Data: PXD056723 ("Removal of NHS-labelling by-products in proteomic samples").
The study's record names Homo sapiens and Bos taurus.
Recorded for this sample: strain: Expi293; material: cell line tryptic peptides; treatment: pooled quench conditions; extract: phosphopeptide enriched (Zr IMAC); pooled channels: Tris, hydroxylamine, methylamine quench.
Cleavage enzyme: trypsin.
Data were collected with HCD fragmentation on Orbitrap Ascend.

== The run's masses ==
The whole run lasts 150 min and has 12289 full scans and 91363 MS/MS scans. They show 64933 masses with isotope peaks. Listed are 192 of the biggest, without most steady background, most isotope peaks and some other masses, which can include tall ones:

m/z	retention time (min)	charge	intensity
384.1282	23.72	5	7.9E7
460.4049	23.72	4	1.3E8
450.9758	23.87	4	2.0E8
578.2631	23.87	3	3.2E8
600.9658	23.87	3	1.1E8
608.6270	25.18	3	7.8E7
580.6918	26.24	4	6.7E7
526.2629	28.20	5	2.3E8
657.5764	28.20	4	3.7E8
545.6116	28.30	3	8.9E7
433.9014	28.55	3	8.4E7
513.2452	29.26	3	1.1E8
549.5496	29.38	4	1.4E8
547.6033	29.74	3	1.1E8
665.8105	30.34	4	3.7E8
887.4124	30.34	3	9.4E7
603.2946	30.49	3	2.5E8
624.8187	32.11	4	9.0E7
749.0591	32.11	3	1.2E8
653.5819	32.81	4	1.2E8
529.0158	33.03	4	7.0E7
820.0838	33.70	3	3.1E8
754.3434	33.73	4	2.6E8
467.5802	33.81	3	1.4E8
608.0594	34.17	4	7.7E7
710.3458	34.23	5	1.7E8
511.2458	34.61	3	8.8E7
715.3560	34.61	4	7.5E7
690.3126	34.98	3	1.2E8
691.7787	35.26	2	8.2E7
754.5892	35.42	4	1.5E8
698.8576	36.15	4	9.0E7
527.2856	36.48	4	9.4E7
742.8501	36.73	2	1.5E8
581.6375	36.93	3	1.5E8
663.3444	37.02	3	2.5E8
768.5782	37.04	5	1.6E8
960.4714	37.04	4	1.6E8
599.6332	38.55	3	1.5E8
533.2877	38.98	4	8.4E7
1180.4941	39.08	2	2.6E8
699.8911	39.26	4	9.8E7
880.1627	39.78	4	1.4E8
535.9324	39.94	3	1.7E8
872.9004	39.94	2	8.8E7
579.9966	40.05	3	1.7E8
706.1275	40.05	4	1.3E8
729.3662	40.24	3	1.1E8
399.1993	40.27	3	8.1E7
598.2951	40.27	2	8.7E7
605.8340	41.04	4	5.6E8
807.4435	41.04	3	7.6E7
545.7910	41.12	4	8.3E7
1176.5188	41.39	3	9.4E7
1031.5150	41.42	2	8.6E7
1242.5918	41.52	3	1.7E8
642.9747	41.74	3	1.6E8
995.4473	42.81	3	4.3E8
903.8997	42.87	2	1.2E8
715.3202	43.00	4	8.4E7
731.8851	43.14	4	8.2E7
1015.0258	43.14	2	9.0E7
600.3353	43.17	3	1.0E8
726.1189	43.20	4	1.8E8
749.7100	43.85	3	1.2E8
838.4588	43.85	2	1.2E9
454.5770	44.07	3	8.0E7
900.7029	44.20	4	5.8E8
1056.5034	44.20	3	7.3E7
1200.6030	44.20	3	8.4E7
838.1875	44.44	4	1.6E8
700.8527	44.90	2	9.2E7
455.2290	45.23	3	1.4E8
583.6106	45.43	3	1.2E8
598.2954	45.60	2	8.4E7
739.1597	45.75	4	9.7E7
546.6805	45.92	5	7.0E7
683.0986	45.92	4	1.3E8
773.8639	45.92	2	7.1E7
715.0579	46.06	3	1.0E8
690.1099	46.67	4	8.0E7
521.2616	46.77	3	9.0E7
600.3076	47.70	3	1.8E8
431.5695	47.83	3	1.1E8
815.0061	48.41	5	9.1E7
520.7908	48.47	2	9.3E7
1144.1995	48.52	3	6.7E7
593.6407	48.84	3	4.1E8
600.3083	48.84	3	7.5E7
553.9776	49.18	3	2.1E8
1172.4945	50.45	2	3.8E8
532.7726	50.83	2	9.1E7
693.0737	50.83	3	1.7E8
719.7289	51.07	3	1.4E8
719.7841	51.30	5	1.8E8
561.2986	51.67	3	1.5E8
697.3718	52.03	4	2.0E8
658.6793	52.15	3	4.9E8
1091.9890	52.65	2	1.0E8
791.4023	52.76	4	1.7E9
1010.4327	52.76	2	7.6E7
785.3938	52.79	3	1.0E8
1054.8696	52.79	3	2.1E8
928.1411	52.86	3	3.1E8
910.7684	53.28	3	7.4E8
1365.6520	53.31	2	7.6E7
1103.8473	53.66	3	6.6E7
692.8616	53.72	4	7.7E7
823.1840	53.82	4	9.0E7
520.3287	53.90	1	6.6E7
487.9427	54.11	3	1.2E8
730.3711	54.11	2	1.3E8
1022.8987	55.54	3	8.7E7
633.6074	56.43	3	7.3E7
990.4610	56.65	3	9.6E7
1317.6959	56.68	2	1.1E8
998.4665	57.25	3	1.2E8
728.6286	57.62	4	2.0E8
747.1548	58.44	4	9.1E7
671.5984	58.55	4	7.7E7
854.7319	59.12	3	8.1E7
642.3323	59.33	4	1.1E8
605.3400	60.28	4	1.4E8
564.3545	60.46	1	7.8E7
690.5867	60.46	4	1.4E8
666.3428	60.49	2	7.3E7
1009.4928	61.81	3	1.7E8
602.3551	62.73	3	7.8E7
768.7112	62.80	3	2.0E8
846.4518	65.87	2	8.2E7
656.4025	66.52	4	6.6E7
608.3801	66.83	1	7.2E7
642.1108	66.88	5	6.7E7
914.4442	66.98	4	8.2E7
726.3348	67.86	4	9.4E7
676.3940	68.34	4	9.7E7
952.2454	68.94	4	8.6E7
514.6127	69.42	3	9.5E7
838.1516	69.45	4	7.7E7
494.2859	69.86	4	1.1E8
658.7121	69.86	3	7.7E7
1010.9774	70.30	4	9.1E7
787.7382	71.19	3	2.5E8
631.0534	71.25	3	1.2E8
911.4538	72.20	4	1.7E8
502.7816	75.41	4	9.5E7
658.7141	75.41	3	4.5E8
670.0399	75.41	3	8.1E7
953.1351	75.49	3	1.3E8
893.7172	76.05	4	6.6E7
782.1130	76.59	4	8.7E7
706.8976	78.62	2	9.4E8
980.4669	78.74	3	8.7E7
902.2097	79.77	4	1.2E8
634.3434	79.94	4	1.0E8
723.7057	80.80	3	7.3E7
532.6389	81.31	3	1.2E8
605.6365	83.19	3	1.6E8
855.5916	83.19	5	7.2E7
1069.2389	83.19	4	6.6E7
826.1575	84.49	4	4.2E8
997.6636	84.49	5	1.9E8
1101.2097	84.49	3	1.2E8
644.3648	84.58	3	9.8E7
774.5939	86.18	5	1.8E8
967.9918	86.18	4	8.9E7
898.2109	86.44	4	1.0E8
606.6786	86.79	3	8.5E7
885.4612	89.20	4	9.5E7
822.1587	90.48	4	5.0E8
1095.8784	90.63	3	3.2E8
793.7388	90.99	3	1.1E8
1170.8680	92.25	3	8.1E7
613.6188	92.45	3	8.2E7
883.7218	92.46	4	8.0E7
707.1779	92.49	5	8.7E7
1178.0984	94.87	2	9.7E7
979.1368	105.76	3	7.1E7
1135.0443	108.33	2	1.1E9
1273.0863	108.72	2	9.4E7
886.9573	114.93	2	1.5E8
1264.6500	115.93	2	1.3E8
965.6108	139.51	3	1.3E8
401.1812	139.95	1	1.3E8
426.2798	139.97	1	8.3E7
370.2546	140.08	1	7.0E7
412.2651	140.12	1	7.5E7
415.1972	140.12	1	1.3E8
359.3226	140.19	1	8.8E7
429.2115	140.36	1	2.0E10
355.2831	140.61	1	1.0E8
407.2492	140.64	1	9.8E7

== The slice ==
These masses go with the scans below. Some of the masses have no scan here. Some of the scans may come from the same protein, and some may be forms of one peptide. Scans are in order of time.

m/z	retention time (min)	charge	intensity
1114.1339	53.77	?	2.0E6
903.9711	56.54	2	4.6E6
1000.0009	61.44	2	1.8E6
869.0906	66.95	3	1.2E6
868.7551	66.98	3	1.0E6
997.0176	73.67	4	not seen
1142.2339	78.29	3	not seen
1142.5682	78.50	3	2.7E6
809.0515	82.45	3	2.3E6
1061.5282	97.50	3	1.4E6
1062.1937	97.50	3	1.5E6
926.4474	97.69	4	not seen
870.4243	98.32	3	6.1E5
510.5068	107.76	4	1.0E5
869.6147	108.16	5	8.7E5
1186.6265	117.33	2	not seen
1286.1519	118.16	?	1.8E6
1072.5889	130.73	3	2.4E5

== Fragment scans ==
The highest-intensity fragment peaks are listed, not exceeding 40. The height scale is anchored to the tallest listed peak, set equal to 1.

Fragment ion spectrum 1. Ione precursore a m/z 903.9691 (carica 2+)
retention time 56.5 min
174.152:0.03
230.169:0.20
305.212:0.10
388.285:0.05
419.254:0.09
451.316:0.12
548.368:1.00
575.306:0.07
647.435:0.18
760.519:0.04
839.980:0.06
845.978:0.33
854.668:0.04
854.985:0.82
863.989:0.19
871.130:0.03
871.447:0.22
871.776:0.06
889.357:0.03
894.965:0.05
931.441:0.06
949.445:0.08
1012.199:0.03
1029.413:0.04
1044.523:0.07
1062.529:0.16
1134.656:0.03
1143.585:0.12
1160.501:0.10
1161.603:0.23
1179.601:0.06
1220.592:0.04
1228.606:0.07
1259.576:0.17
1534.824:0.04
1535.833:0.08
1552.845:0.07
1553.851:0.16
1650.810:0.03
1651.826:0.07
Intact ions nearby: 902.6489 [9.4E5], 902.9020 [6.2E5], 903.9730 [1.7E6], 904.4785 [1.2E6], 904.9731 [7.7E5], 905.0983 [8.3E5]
Explained peaks: y1 451.316 | y2 548.368 | y3 647.435 | y4 760.519 | y8 1134.656 | b1 419.254 | b5 889.357 | b8 1160.501 | b9 1259.576 | b3-H3PO4 575.306 | b7-H3PO4 949.445 | b7-H2O 1029.413 | b8-H3PO4 1062.529 | b9-H3PO4 1161.603 | prec-H3PO4++ 854.985 | prec-H2O++ 894.965 | cleaved tag 305.212
Likeliest peptide: [+304.2071]-NSS[+79.9663]SESAIVPK[+304.2071]
Estimated probability: 0.70
Lower-ranked matches: [+304.2071]-NS[+79.9663]SSESAIVPK[+304.2071] [0.30]
The peaks do not settle the modification site.
Protein: Intermembrane lipid transfer protein VPS13D (VPS13D, Q5THJ4)

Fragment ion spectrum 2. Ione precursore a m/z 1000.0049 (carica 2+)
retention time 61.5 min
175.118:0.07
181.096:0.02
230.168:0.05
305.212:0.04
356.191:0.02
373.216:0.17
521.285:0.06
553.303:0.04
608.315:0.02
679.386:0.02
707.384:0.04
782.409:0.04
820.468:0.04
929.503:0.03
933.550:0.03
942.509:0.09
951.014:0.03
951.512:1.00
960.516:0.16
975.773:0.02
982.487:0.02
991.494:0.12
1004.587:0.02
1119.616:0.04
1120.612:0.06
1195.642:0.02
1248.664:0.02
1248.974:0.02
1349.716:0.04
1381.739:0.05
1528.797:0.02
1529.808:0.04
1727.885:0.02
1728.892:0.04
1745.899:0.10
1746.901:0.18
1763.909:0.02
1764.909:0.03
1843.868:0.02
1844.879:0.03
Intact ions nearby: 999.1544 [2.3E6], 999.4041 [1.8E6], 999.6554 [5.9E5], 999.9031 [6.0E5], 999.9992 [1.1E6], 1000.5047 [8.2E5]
Explained peaks: y1 175.118 | y3 373.216 | b2 521.285 | b3 608.315 | b4 707.384 | b5 820.468 | b6 933.550 | b7 1004.587 | b8 1119.616 | y3-NH3 356.191 | y5-H3PO4 553.303 | y7-H3PO4 782.409 | b12-H3PO4 1528.797 | a4 679.386 | prec-H3PO4++ 951.014 | prec-NH3++ 991.494 | cleaved tag 305.212
Likeliest peptide: [+304.2071]-TDSVIIADQTPT[+79.9663]PTR
Estimated probability: 0.80
Lower-ranked matches: [+304.2071]-TDSVIIADQT[+79.9663]PTPTR [0.20]
The peaks do not settle the modification site.
Protein: Cyclic AMP-dependent transcription factor ATF-7 (ATF7, P17544)

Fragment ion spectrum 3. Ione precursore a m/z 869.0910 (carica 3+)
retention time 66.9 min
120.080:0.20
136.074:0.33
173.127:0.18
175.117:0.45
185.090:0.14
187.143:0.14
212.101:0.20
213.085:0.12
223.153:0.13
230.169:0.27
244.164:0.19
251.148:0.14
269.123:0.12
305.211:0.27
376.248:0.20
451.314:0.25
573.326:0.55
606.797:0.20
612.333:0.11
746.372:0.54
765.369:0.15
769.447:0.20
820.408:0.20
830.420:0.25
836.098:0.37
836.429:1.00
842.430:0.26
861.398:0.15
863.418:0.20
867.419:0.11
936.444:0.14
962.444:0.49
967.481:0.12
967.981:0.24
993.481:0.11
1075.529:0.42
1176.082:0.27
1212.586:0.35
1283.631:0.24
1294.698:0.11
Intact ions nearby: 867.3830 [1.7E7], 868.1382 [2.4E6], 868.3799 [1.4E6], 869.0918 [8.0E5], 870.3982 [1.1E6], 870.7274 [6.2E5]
Explained peaks: y1 175.117 | y7 746.372 | y8 861.398 | y9 962.444 | y10 1075.529 | y11 1212.586 | y11++ 606.797 | y12 1283.631 | y19++ 967.481 | b1 376.248 | b5 867.419 | b12++ 765.369 | b3-H3PO4 573.326 | b5-H3PO4 769.447 | b6-H2O 936.444 | b11-H3PO4 1294.698 | prec-H3PO4+++ 836.098 | int. PN 212.101 | int. HL-CO 223.153 | int. HL 251.148 | int. GPN 269.123 | cleaved tag 305.211 | prec-H3PO4+++ 13C 836.429 | y19++ 13C 967.981
Likeliest peptide: [+304.2071]-AQS[+79.9663]PVSGPNVAHLTDGATLNDR as its M+1 isotope
Estimated probability: 0.90
Protein: Intermembrane lipid transfer protein VPS13D (VPS13D, Q5THJ4)

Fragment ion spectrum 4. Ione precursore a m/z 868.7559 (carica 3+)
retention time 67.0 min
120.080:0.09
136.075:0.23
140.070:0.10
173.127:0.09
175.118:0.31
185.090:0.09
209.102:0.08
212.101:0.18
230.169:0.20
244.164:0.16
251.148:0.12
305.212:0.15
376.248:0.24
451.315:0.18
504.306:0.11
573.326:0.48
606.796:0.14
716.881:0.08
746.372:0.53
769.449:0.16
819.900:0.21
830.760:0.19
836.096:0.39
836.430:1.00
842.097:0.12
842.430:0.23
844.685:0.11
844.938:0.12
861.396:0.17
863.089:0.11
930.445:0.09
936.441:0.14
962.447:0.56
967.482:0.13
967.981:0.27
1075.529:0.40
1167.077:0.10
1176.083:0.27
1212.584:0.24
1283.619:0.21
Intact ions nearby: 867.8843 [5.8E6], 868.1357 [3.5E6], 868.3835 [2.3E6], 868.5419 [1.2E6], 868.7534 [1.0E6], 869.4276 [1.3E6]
Explained peaks: y1 175.118 | y7 746.372 | y8 861.396 | y9 962.447 | y10 1075.529 | y11 1212.584 | y11++ 606.796 | y12 1283.619 | y19++ 967.482 | b1 376.248 | b2 504.306 | b3-H3PO4 573.326 | b5-H3PO4 769.449 | b6-H2O 936.441 | prec-H3PO4+++ 836.096 | int. AH 209.102 | int. PN 212.101 | int. HL 251.148 | cleaved tag 305.212 | prec-H3PO4+++ 13C 836.430 | y19++ 13C 967.981
Likeliest peptide: [+304.2071]-AQS[+79.9663]PVSGPNVAHLTDGATLNDR
Estimated probability: 0.99
Protein: Intermembrane lipid transfer protein VPS13D (VPS13D, Q5THJ4)

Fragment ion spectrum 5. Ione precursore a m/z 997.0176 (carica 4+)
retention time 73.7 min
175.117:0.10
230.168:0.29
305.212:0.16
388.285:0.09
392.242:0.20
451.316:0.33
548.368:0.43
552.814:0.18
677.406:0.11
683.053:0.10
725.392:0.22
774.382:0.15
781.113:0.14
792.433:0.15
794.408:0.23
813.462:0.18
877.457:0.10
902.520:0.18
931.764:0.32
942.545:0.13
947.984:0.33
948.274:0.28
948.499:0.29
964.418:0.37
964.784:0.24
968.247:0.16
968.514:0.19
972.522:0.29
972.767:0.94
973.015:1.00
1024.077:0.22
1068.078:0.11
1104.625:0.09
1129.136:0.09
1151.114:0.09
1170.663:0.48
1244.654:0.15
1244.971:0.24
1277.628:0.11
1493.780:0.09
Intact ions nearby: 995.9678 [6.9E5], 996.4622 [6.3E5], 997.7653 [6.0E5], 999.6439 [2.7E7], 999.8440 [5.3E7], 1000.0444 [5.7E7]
Explained peaks: y1 451.316 | y2 548.368 | y3 677.406 | y4 792.433 | y11++ 774.382 | b8++ 942.545 | b9++ 1024.077 | b9+++ 683.053 | b11++ 1129.136 | y11-H3PO4++ 725.392 | b12-H3PO4++ 1170.663 | prec-H3PO4++++ 972.522 | cleaved tag 305.212 | prec-H3PO4++++ 13C 972.767 | prec-H3PO4++++ 13C2 973.015
Likeliest peptide: [+304.2071]-QK[+304.2071]EVQDK[+304.2071]DYPLT[+79.9663]PPPS[+79.9663]PTVDEPK[+304.2071]
Estimated probability: 0.75
Lower-ranked matches: [+304.2071]-QK[+304.2071]EVQDK[+304.2071]DYPLT[+79.9663]PPPSPT[+79.9663]VDEPK[+304.2071] [0.10]
The peaks do not settle the modification site.
Protein: Intermembrane lipid transfer protein VPS13D (VPS13D, Q5THJ4)

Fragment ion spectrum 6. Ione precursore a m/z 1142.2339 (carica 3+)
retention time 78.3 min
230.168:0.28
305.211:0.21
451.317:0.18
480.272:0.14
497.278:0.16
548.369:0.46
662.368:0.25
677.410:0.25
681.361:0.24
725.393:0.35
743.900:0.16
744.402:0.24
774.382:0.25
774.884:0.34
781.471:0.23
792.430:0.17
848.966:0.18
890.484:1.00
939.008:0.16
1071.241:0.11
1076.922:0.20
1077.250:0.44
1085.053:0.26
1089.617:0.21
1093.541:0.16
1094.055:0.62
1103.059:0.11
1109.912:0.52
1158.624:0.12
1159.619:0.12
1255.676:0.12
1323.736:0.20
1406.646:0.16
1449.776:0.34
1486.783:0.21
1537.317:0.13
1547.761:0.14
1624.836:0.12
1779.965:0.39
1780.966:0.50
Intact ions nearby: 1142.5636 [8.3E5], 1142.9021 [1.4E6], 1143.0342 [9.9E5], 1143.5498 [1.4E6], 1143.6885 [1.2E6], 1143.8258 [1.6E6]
Explained peaks: y1 451.317 | y2 548.369 | y3 677.410 | y4 792.430 | y11 1547.761 | y11++ 774.382 | b6 1323.736 | b6++ 662.368 | b7 1486.783 | b7++ 743.900 | b9++ 848.966 | b13++ 1085.053 | y8-H3PO4 1158.624 | y9-H3PO4 1255.676 | y11-H3PO4 1449.776 | y11-H3PO4++ 725.393 | b10-H3PO4 1779.965 | b10-H3PO4++ 890.484 | b11-H3PO4++ 939.008 | cleaved tag 305.211 | b7++ 13C 744.402 | y11++ 13C 774.884 | y8-H3PO4 13C 1159.619 | b10-H3PO4 13C 1780.966
Likeliest peptide: [+304.2071]-EVQDK[+304.2071]DYPLT[+79.9663]PPPS[+79.9663]PTVDEPK[+304.2071]
Estimated probability: 0.98
Protein: Intermembrane lipid transfer protein VPS13D (VPS13D, Q5THJ4)

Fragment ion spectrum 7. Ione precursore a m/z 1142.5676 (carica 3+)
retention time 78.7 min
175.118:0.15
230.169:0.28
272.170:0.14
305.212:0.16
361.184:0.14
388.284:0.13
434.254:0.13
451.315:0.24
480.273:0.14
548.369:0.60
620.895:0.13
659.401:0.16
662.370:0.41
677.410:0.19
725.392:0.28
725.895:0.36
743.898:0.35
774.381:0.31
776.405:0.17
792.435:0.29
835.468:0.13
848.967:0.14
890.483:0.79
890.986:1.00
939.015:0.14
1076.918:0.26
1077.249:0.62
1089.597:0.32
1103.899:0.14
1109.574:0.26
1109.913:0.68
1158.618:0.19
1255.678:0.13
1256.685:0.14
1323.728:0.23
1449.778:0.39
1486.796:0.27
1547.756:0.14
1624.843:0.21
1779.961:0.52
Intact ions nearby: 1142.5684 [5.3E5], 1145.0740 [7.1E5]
Explained peaks: y1 451.315 | y2 548.369 | y3 677.410 | y4 792.435 | y7 1089.597 | y11 1547.756 | y11++ 774.381 | b1 434.254 | b4 776.405 | b6 1323.728 | b6++ 662.370 | b7 1486.796 | b7++ 743.898 | b9++ 848.967 | y3-H2O 659.401 | y8-H3PO4 1158.618 | y9-H3PO4 1255.678 | y11-H3PO4 1449.778 | y11-H3PO4++ 725.392 | b10-H3PO4 1779.961 | b10-H3PO4++ 890.483 | b11-H3PO4++ 939.015 | prec-H3PO4+++ 1109.574 | cleaved tag 305.212 | y11-H3PO4++ 13C 725.895 | b10-H3PO4++ 13C 890.986 | prec-H3PO4+++ 13C 1109.913 | y9-H3PO4 13C 1256.685
Likeliest peptide: [+304.2071]-EVQDK[+304.2071]DYPLT[+79.9663]PPPS[+79.9663]PTVDEPK[+304.2071] as its M+1 isotope
Estimated probability: 0.98
Protein: Intermembrane lipid transfer protein VPS13D (VPS13D, Q5THJ4)

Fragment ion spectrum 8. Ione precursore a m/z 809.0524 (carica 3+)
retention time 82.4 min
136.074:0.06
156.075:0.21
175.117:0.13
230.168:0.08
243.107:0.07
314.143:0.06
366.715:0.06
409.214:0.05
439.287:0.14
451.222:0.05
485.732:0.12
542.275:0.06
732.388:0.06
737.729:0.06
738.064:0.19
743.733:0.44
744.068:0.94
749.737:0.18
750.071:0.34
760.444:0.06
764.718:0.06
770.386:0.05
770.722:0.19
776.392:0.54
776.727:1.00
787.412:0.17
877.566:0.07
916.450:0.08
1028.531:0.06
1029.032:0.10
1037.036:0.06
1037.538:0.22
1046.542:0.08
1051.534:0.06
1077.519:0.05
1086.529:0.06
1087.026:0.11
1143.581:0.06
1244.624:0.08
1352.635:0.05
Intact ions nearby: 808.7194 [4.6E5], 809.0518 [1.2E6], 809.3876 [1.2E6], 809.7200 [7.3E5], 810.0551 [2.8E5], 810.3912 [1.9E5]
Explained peaks: y1 175.117 | y3 409.214 | y6 787.412 | y7 916.450 | y9 1143.581 | y10 1244.624 | b5++ 451.222 | y6-NH3 770.386 | b4-H3PO4++ 366.715 | b6-H3PO4++ 485.732 | b7-H3PO4++ 542.275 | prec-H3PO4+++ 776.392 | immonium Y 136.074 | prec-H3PO4+++ 13C 776.727
Likeliest peptide: [+304.2071]-TRS[+79.9663]TAS[+79.9663]LTNLEHQIYAR
Estimated probability: 0.45
Lower-ranked matches: [+304.2071]-T[+79.9663]RSTAS[+79.9663]LTNLEHQIYAR [0.35]; [+304.2071]-TRST[+79.9663]AS[+79.9663]LTNLEHQIYAR [0.15]
The peaks do not settle the modification site.
Protein: Intermembrane lipid transfer protein VPS13D (VPS13D, Q5THJ4)

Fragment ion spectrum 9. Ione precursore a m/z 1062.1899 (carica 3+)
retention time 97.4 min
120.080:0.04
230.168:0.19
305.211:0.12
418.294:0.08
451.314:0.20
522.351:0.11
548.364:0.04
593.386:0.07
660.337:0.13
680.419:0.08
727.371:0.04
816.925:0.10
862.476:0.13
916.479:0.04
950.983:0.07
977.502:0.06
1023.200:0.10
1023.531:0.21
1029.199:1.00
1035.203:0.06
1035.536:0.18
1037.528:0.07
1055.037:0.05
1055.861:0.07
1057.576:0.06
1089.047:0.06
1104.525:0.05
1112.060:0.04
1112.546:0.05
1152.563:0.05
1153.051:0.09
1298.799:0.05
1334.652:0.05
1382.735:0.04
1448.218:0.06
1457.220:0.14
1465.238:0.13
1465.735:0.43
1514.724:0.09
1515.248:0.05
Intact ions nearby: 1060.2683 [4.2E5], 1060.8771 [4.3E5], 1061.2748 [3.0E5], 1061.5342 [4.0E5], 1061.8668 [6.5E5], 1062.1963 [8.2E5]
Explained peaks: y1 451.314 | y2 522.351 | y3 593.386 | y4 680.419 | y7 1057.576 | b1 418.294 | b5 862.476 | b6 977.502 | b9++ 660.337 | y12-H3PO4++ 727.371 | y19-H3PO4++ 1112.060 | b19-H3PO4++ 1152.563 | immonium F 120.080 | cleaved tag 305.211
Likeliest peptide: [+304.2071]-LSELDDRADALQAGAS[+79.9663]QFETSAAK[+304.2071] as its M+2 isotope
Estimated probability: 0.95
Protein: Vesicle-associated membrane protein 3 (VAMP3, Q15836) (or a close relative)

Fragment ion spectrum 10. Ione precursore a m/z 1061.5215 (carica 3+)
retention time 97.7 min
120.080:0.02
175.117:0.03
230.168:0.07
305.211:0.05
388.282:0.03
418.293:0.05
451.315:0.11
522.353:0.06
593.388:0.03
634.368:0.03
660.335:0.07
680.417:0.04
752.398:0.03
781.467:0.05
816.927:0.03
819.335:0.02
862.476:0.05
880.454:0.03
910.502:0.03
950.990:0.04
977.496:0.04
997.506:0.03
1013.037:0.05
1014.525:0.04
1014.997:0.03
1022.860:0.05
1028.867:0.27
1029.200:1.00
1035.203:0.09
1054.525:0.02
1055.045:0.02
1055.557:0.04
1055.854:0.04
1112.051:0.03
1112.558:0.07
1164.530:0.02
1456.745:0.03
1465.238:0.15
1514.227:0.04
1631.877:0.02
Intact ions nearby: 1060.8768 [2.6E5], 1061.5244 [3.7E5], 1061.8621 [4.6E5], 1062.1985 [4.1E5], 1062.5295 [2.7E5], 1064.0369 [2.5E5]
Explained peaks: y1 451.315 | y2 522.353 | y3 593.388 | y4 680.417 | y5 781.467 | y6 910.502 | b1 418.293 | b3 634.368 | b5 862.476 | b6 977.496 | b9++ 660.335 | b11++ 752.398 | b14++ 880.454 | y19-H3PO4++ 1112.051 | prec-H3PO4+++ 1028.867 | prec-NH3+++ 1055.854 | immonium F 120.080 | cleaved tag 305.211 | y19-H3PO4++ 13C 1112.558
Likeliest peptide: [+304.2071]-LSELDDRADALQAGAS[+79.9663]QFETSAAK[+304.2071]
Estimated probability: 0.99
Protein: Vesicle-associated membrane protein 3 (VAMP3, Q15836) (or a close relative)

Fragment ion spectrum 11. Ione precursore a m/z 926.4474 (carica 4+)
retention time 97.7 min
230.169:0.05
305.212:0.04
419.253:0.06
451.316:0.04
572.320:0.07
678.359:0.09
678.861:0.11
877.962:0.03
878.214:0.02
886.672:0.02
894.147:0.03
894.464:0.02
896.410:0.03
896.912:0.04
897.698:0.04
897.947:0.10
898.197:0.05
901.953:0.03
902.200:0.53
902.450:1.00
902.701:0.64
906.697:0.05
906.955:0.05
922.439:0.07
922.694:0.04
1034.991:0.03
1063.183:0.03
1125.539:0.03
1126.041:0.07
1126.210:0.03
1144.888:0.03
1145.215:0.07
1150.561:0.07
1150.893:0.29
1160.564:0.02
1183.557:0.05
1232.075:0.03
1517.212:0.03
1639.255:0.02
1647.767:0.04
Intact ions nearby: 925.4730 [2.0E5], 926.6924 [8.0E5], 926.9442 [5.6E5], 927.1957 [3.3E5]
Explained peaks: y1 451.316 | y8++ 572.320 | y10++ 678.359 | b1 419.253 | b12++ 896.410 | b16-H3PO4++ 1125.539 | prec-H3PO4++++ 901.953 | cleaved tag 305.212 | y10++ 13C 678.861 | b12++ 13C 896.912 | b16-H3PO4++ 13C 1126.041
Likeliest peptide: [+304.2071]-NPNNEFWEANRDIYLS[+79.9663]PDRTGSSFGK[+304.2071]
Estimated probability: 0.55
Protein: U2 small nuclear ribonucleoprotein auxiliary factor 35 kDa subunit-related protein 2 (ZRSR2, Q15696), if the peptide is right

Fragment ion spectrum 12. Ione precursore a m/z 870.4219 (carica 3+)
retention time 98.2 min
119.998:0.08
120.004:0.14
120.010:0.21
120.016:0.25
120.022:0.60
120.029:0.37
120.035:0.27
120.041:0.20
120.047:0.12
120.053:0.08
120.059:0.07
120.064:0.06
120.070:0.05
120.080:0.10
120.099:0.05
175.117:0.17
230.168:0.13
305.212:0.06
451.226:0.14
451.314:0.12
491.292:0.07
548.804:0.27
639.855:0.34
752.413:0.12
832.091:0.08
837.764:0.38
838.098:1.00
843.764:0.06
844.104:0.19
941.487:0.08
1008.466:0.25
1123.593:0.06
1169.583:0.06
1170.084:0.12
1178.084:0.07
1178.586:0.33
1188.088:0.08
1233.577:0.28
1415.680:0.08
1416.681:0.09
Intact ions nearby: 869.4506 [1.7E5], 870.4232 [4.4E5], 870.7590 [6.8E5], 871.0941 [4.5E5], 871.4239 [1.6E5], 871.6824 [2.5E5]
Explained peaks: y1 175.117 | y3 451.226 | y8 1008.466 | y10 1233.577 | b3++ 491.292 | b4++ 548.804 | y12-H3PO4 1415.680 | b6-H3PO4++ 639.855 | b8-H3PO4++ 752.413 | prec-H3PO4+++ 837.764 | immonium F 120.080 | cleaved tag 305.212 | prec-H3PO4+++ 13C 838.098 | y12-H3PO4 13C 1416.681
Likeliest peptide: [+304.2071]-EK[+304.2071]DDLS[+79.9663]PQPLMTDFER
Estimated probability: 0.90
Protein: Intermembrane lipid transfer protein VPS13D (VPS13D, Q5THJ4)

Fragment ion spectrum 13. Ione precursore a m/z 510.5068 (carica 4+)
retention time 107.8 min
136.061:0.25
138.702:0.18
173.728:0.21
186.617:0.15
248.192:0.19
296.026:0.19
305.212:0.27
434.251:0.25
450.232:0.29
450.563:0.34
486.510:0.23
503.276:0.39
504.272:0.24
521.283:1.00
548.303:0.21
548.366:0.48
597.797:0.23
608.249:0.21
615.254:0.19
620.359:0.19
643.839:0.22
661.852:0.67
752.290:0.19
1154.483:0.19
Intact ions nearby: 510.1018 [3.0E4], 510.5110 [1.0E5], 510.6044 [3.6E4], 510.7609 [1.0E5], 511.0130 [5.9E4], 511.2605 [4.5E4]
Explained peaks: y2 548.366 | b1 434.251 | b2 521.283 | b3 620.359 | b2-H2O 503.276 | cleaved tag 305.212
Likeliest peptide: [+304.2071]-ESVPS[+79.9663]AS[+79.9663]PTGIPK[+304.2071] as its M+1 isotope
Estimated probability: 0.30
Lower-ranked matches: [+304.2071]-ESVPSAS[+79.9663]PT[+79.9663]GIPK[+304.2071] as its M+1 isotope [0.10]
The peaks do not settle the modification site.
Protein: Intermembrane lipid transfer protein VPS13D (VPS13D, Q5THJ4), if the peptide is right

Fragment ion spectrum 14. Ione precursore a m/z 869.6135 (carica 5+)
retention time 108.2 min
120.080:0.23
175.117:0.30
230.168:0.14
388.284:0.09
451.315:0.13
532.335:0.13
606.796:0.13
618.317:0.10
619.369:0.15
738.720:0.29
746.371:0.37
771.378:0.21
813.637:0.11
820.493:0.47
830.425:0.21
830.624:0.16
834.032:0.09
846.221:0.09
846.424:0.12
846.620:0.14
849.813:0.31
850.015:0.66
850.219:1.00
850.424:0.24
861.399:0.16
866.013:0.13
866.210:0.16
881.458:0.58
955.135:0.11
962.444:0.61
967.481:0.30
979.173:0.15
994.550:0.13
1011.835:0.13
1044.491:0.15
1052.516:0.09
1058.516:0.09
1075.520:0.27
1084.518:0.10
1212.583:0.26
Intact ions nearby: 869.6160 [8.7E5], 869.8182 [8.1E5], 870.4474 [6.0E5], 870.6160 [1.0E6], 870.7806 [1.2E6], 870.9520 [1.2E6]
Explained peaks: y1 175.117 | y5 618.317 | y7 746.371 | y8 861.399 | y9 962.444 | y10 1075.520 | y11 1212.583 | y11++ 606.796 | y19++ 967.481 | b2 532.335 | b3 619.369 | b5 881.458 | b6 994.550 | b26+++ 1044.491 | prec-H3PO4^5 849.813 | prec-NH3^5 866.013 | immonium F 120.080 | prec-H3PO4^5 13C 850.015 | prec-H3PO4^5 13C2 850.219 | prec-H3PO4^5 13C3 850.424 | prec-NH3^5 13C 866.210
Likeliest peptide: [+304.2071]-NLSFDIPTGS[+79.9663]LRDSRAQS[+79.9663]PVSGPNVAHLTDGATLNDR as its M+1 isotope
Estimated probability: 0.30
Lower-ranked matches: [+304.2071]-NLSFDIPTGSLRDS[+79.9663]RAQS[+79.9663]PVSGPNVAHLTDGATLNDR as its M+1 isotope [0.30]; [+304.2071]-NLSFDIPT[+79.9663]GSLRDSRAQS[+79.9663]PVSGPNVAHLTDGATLNDR as its M+1 isotope [0.15]; [+304.2071]-NLSFDIPTGS[+79.9663]LRDS[+79.9663]RAQSPVSGPNVAHLTDGATLNDR as its M+1 isotope [0.05]
The peaks do not settle the modification site.
Protein: Intermembrane lipid transfer protein VPS13D (VPS13D, Q5THJ4), if the peptide is right

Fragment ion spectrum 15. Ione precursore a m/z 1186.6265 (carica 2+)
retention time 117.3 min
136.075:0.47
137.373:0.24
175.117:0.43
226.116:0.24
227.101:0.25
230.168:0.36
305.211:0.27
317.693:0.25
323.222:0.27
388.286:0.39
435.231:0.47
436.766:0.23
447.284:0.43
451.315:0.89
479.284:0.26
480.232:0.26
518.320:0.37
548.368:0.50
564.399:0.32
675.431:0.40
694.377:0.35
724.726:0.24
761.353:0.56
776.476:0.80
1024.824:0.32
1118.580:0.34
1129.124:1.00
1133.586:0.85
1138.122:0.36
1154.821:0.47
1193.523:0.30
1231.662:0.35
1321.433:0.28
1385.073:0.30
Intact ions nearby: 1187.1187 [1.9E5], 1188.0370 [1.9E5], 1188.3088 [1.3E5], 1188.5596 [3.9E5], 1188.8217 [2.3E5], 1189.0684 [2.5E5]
Explained peaks: y1 451.315 | y2 564.399 | y4 776.476 | b2 447.284 | b3 518.320 | b9 1118.580 | b10 1231.662 | int. AGP 226.116 | cleaved tag 305.211
Likeliest peptide: [+304.2071]-AAAGPLDMSLPST[+79.9663]PDIK[+304.2071]
Estimated probability: 0.55
Lower-ranked matches: [+304.2071]-AAAGPLDMSLPS[+79.9663]TPDIK[+304.2071] [0.35]
The peaks do not settle the modification site.
Protein: Cyclic AMP-dependent transcription factor ATF-7 (ATF7, P17544)

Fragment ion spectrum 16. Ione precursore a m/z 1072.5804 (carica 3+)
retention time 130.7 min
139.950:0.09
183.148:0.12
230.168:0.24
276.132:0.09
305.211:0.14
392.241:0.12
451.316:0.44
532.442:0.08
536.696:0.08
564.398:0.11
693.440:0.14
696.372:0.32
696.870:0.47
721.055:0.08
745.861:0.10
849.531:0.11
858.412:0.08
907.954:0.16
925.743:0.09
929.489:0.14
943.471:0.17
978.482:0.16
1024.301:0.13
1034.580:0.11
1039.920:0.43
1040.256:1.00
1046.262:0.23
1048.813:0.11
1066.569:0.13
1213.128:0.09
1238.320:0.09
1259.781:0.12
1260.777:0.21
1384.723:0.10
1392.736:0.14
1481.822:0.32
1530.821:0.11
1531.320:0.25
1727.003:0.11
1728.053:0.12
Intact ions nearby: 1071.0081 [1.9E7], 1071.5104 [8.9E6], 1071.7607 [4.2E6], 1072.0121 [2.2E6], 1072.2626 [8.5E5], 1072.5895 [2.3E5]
Explained peaks: y1 451.316 | y2 564.398 | y3 693.440 | y5 849.531 | y9 1259.781 | b1 392.241 | b6 943.471 | b17++ 978.482 | b11-H3PO4++ 696.372 | b17-H3PO4++ 929.489 | prec-NH3+++ 1066.569 | cleaved tag 305.211 | b11-H3PO4++ 13C 696.870 | y9 13C 1260.777
Likeliest peptide: [+304.2071]-SLS[+79.9663]LASTSRDSPGAVAAPLISGVEIK[+304.2071] as its M+1 isotope
Estimated probability: 0.65
Lower-ranked matches: [+304.2071]-SLSLAS[+79.9663]TSRDSPGAVAAPLISGVEIK[+304.2071] as its M+1 isotope [0.15]
The peaks do not settle the modification site.
Protein: Intermembrane lipid transfer protein VPS13D (VPS13D, Q5THJ4), if the peptide is right

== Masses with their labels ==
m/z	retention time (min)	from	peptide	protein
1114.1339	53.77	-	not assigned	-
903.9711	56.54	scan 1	[+304.2071]-NSS[+79.9663]SESAIVPK[+304.2071] (site uncertain)	VPS13D
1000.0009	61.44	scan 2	[+304.2071]-TDSVIIADQTPT[+79.9663]PTR (site uncertain)	ATF7
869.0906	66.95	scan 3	[+304.2071]-AQS[+79.9663]PVSGPNVAHLTDGATLNDR as its M+1 isotope	VPS13D
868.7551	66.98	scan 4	[+304.2071]-AQS[+79.9663]PVSGPNVAHLTDGATLNDR	VPS13D
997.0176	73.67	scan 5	[+304.2071]-QK[+304.2071]EVQDK[+304.2071]DYPLT[+79.9663]PPPS[+79.9663]PTVDEPK[+304.2071] (site uncertain)	VPS13D
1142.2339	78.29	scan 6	[+304.2071]-EVQDK[+304.2071]DYPLT[+79.9663]PPPS[+79.9663]PTVDEPK[+304.2071]	VPS13D
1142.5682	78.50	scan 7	[+304.2071]-EVQDK[+304.2071]DYPLT[+79.9663]PPPS[+79.9663]PTVDEPK[+304.2071] as its M+1 isotope	VPS13D
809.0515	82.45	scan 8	[+304.2071]-TRS[+79.9663]TAS[+79.9663]LTNLEHQIYAR (site uncertain)	VPS13D
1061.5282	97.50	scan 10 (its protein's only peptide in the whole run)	[+304.2071]-LSELDDRADALQAGAS[+79.9663]QFETSAAK[+304.2071]	VAMP3 (or a close relative) (rests on one peptide)
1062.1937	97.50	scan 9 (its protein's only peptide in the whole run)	[+304.2071]-LSELDDRADALQAGAS[+79.9663]QFETSAAK[+304.2071] as its M+2 isotope	VAMP3 (or a close relative) (rests on one peptide)
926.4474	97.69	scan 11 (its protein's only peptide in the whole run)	[+304.2071]-NPNNEFWEANRDIYLS[+79.9663]PDRTGSSFGK[+304.2071] (uncertain)	ZRSR2, if the peptide is right (rests on one peptide)
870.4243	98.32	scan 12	[+304.2071]-EK[+304.2071]DDLS[+79.9663]PQPLMTDFER	VPS13D
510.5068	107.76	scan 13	[+304.2071]-ESVPS[+79.9663]AS[+79.9663]PTGIPK[+304.2071] as its M+1 isotope (only a guess)	VPS13D, if the peptide is right
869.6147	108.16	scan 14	[+304.2071]-NLSFDIPTGS[+79.9663]LRDSRAQS[+79.9663]PVSGPNVAHLTDGATLNDR as its M+1 isotope (only a guess)	VPS13D, if the peptide is right
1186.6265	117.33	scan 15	[+304.2071]-AAAGPLDMSLPST[+79.9663]PDIK[+304.2071] (site uncertain)	ATF7
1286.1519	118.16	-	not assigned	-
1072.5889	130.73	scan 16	[+304.2071]-SLS[+79.9663]LASTSRDSPGAVAAPLISGVEIK[+304.2071] as its M+1 isotope (uncertain)	VPS13D, if the peptide is right

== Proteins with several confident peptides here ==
- Scans 1, 3, 4, 5, 6, 7, 8 and 12: 6 peptides of Intermembrane lipid transfer protein VPS13D (VPS13D, Q5THJ4). These scans cover residues 1040-1061, 1133-1148, 1750-1772, 2433-2443 and 2859-2875 of its 4388 residues. Scans 13, 14 and 16 may belong here too.
- Scans 2 and 15: 2 peptides of Cyclic AMP-dependent transcription factor ATF-7 (ATF7, P17544). These scans cover residues 42-56 and 89-105 of its 483 residues.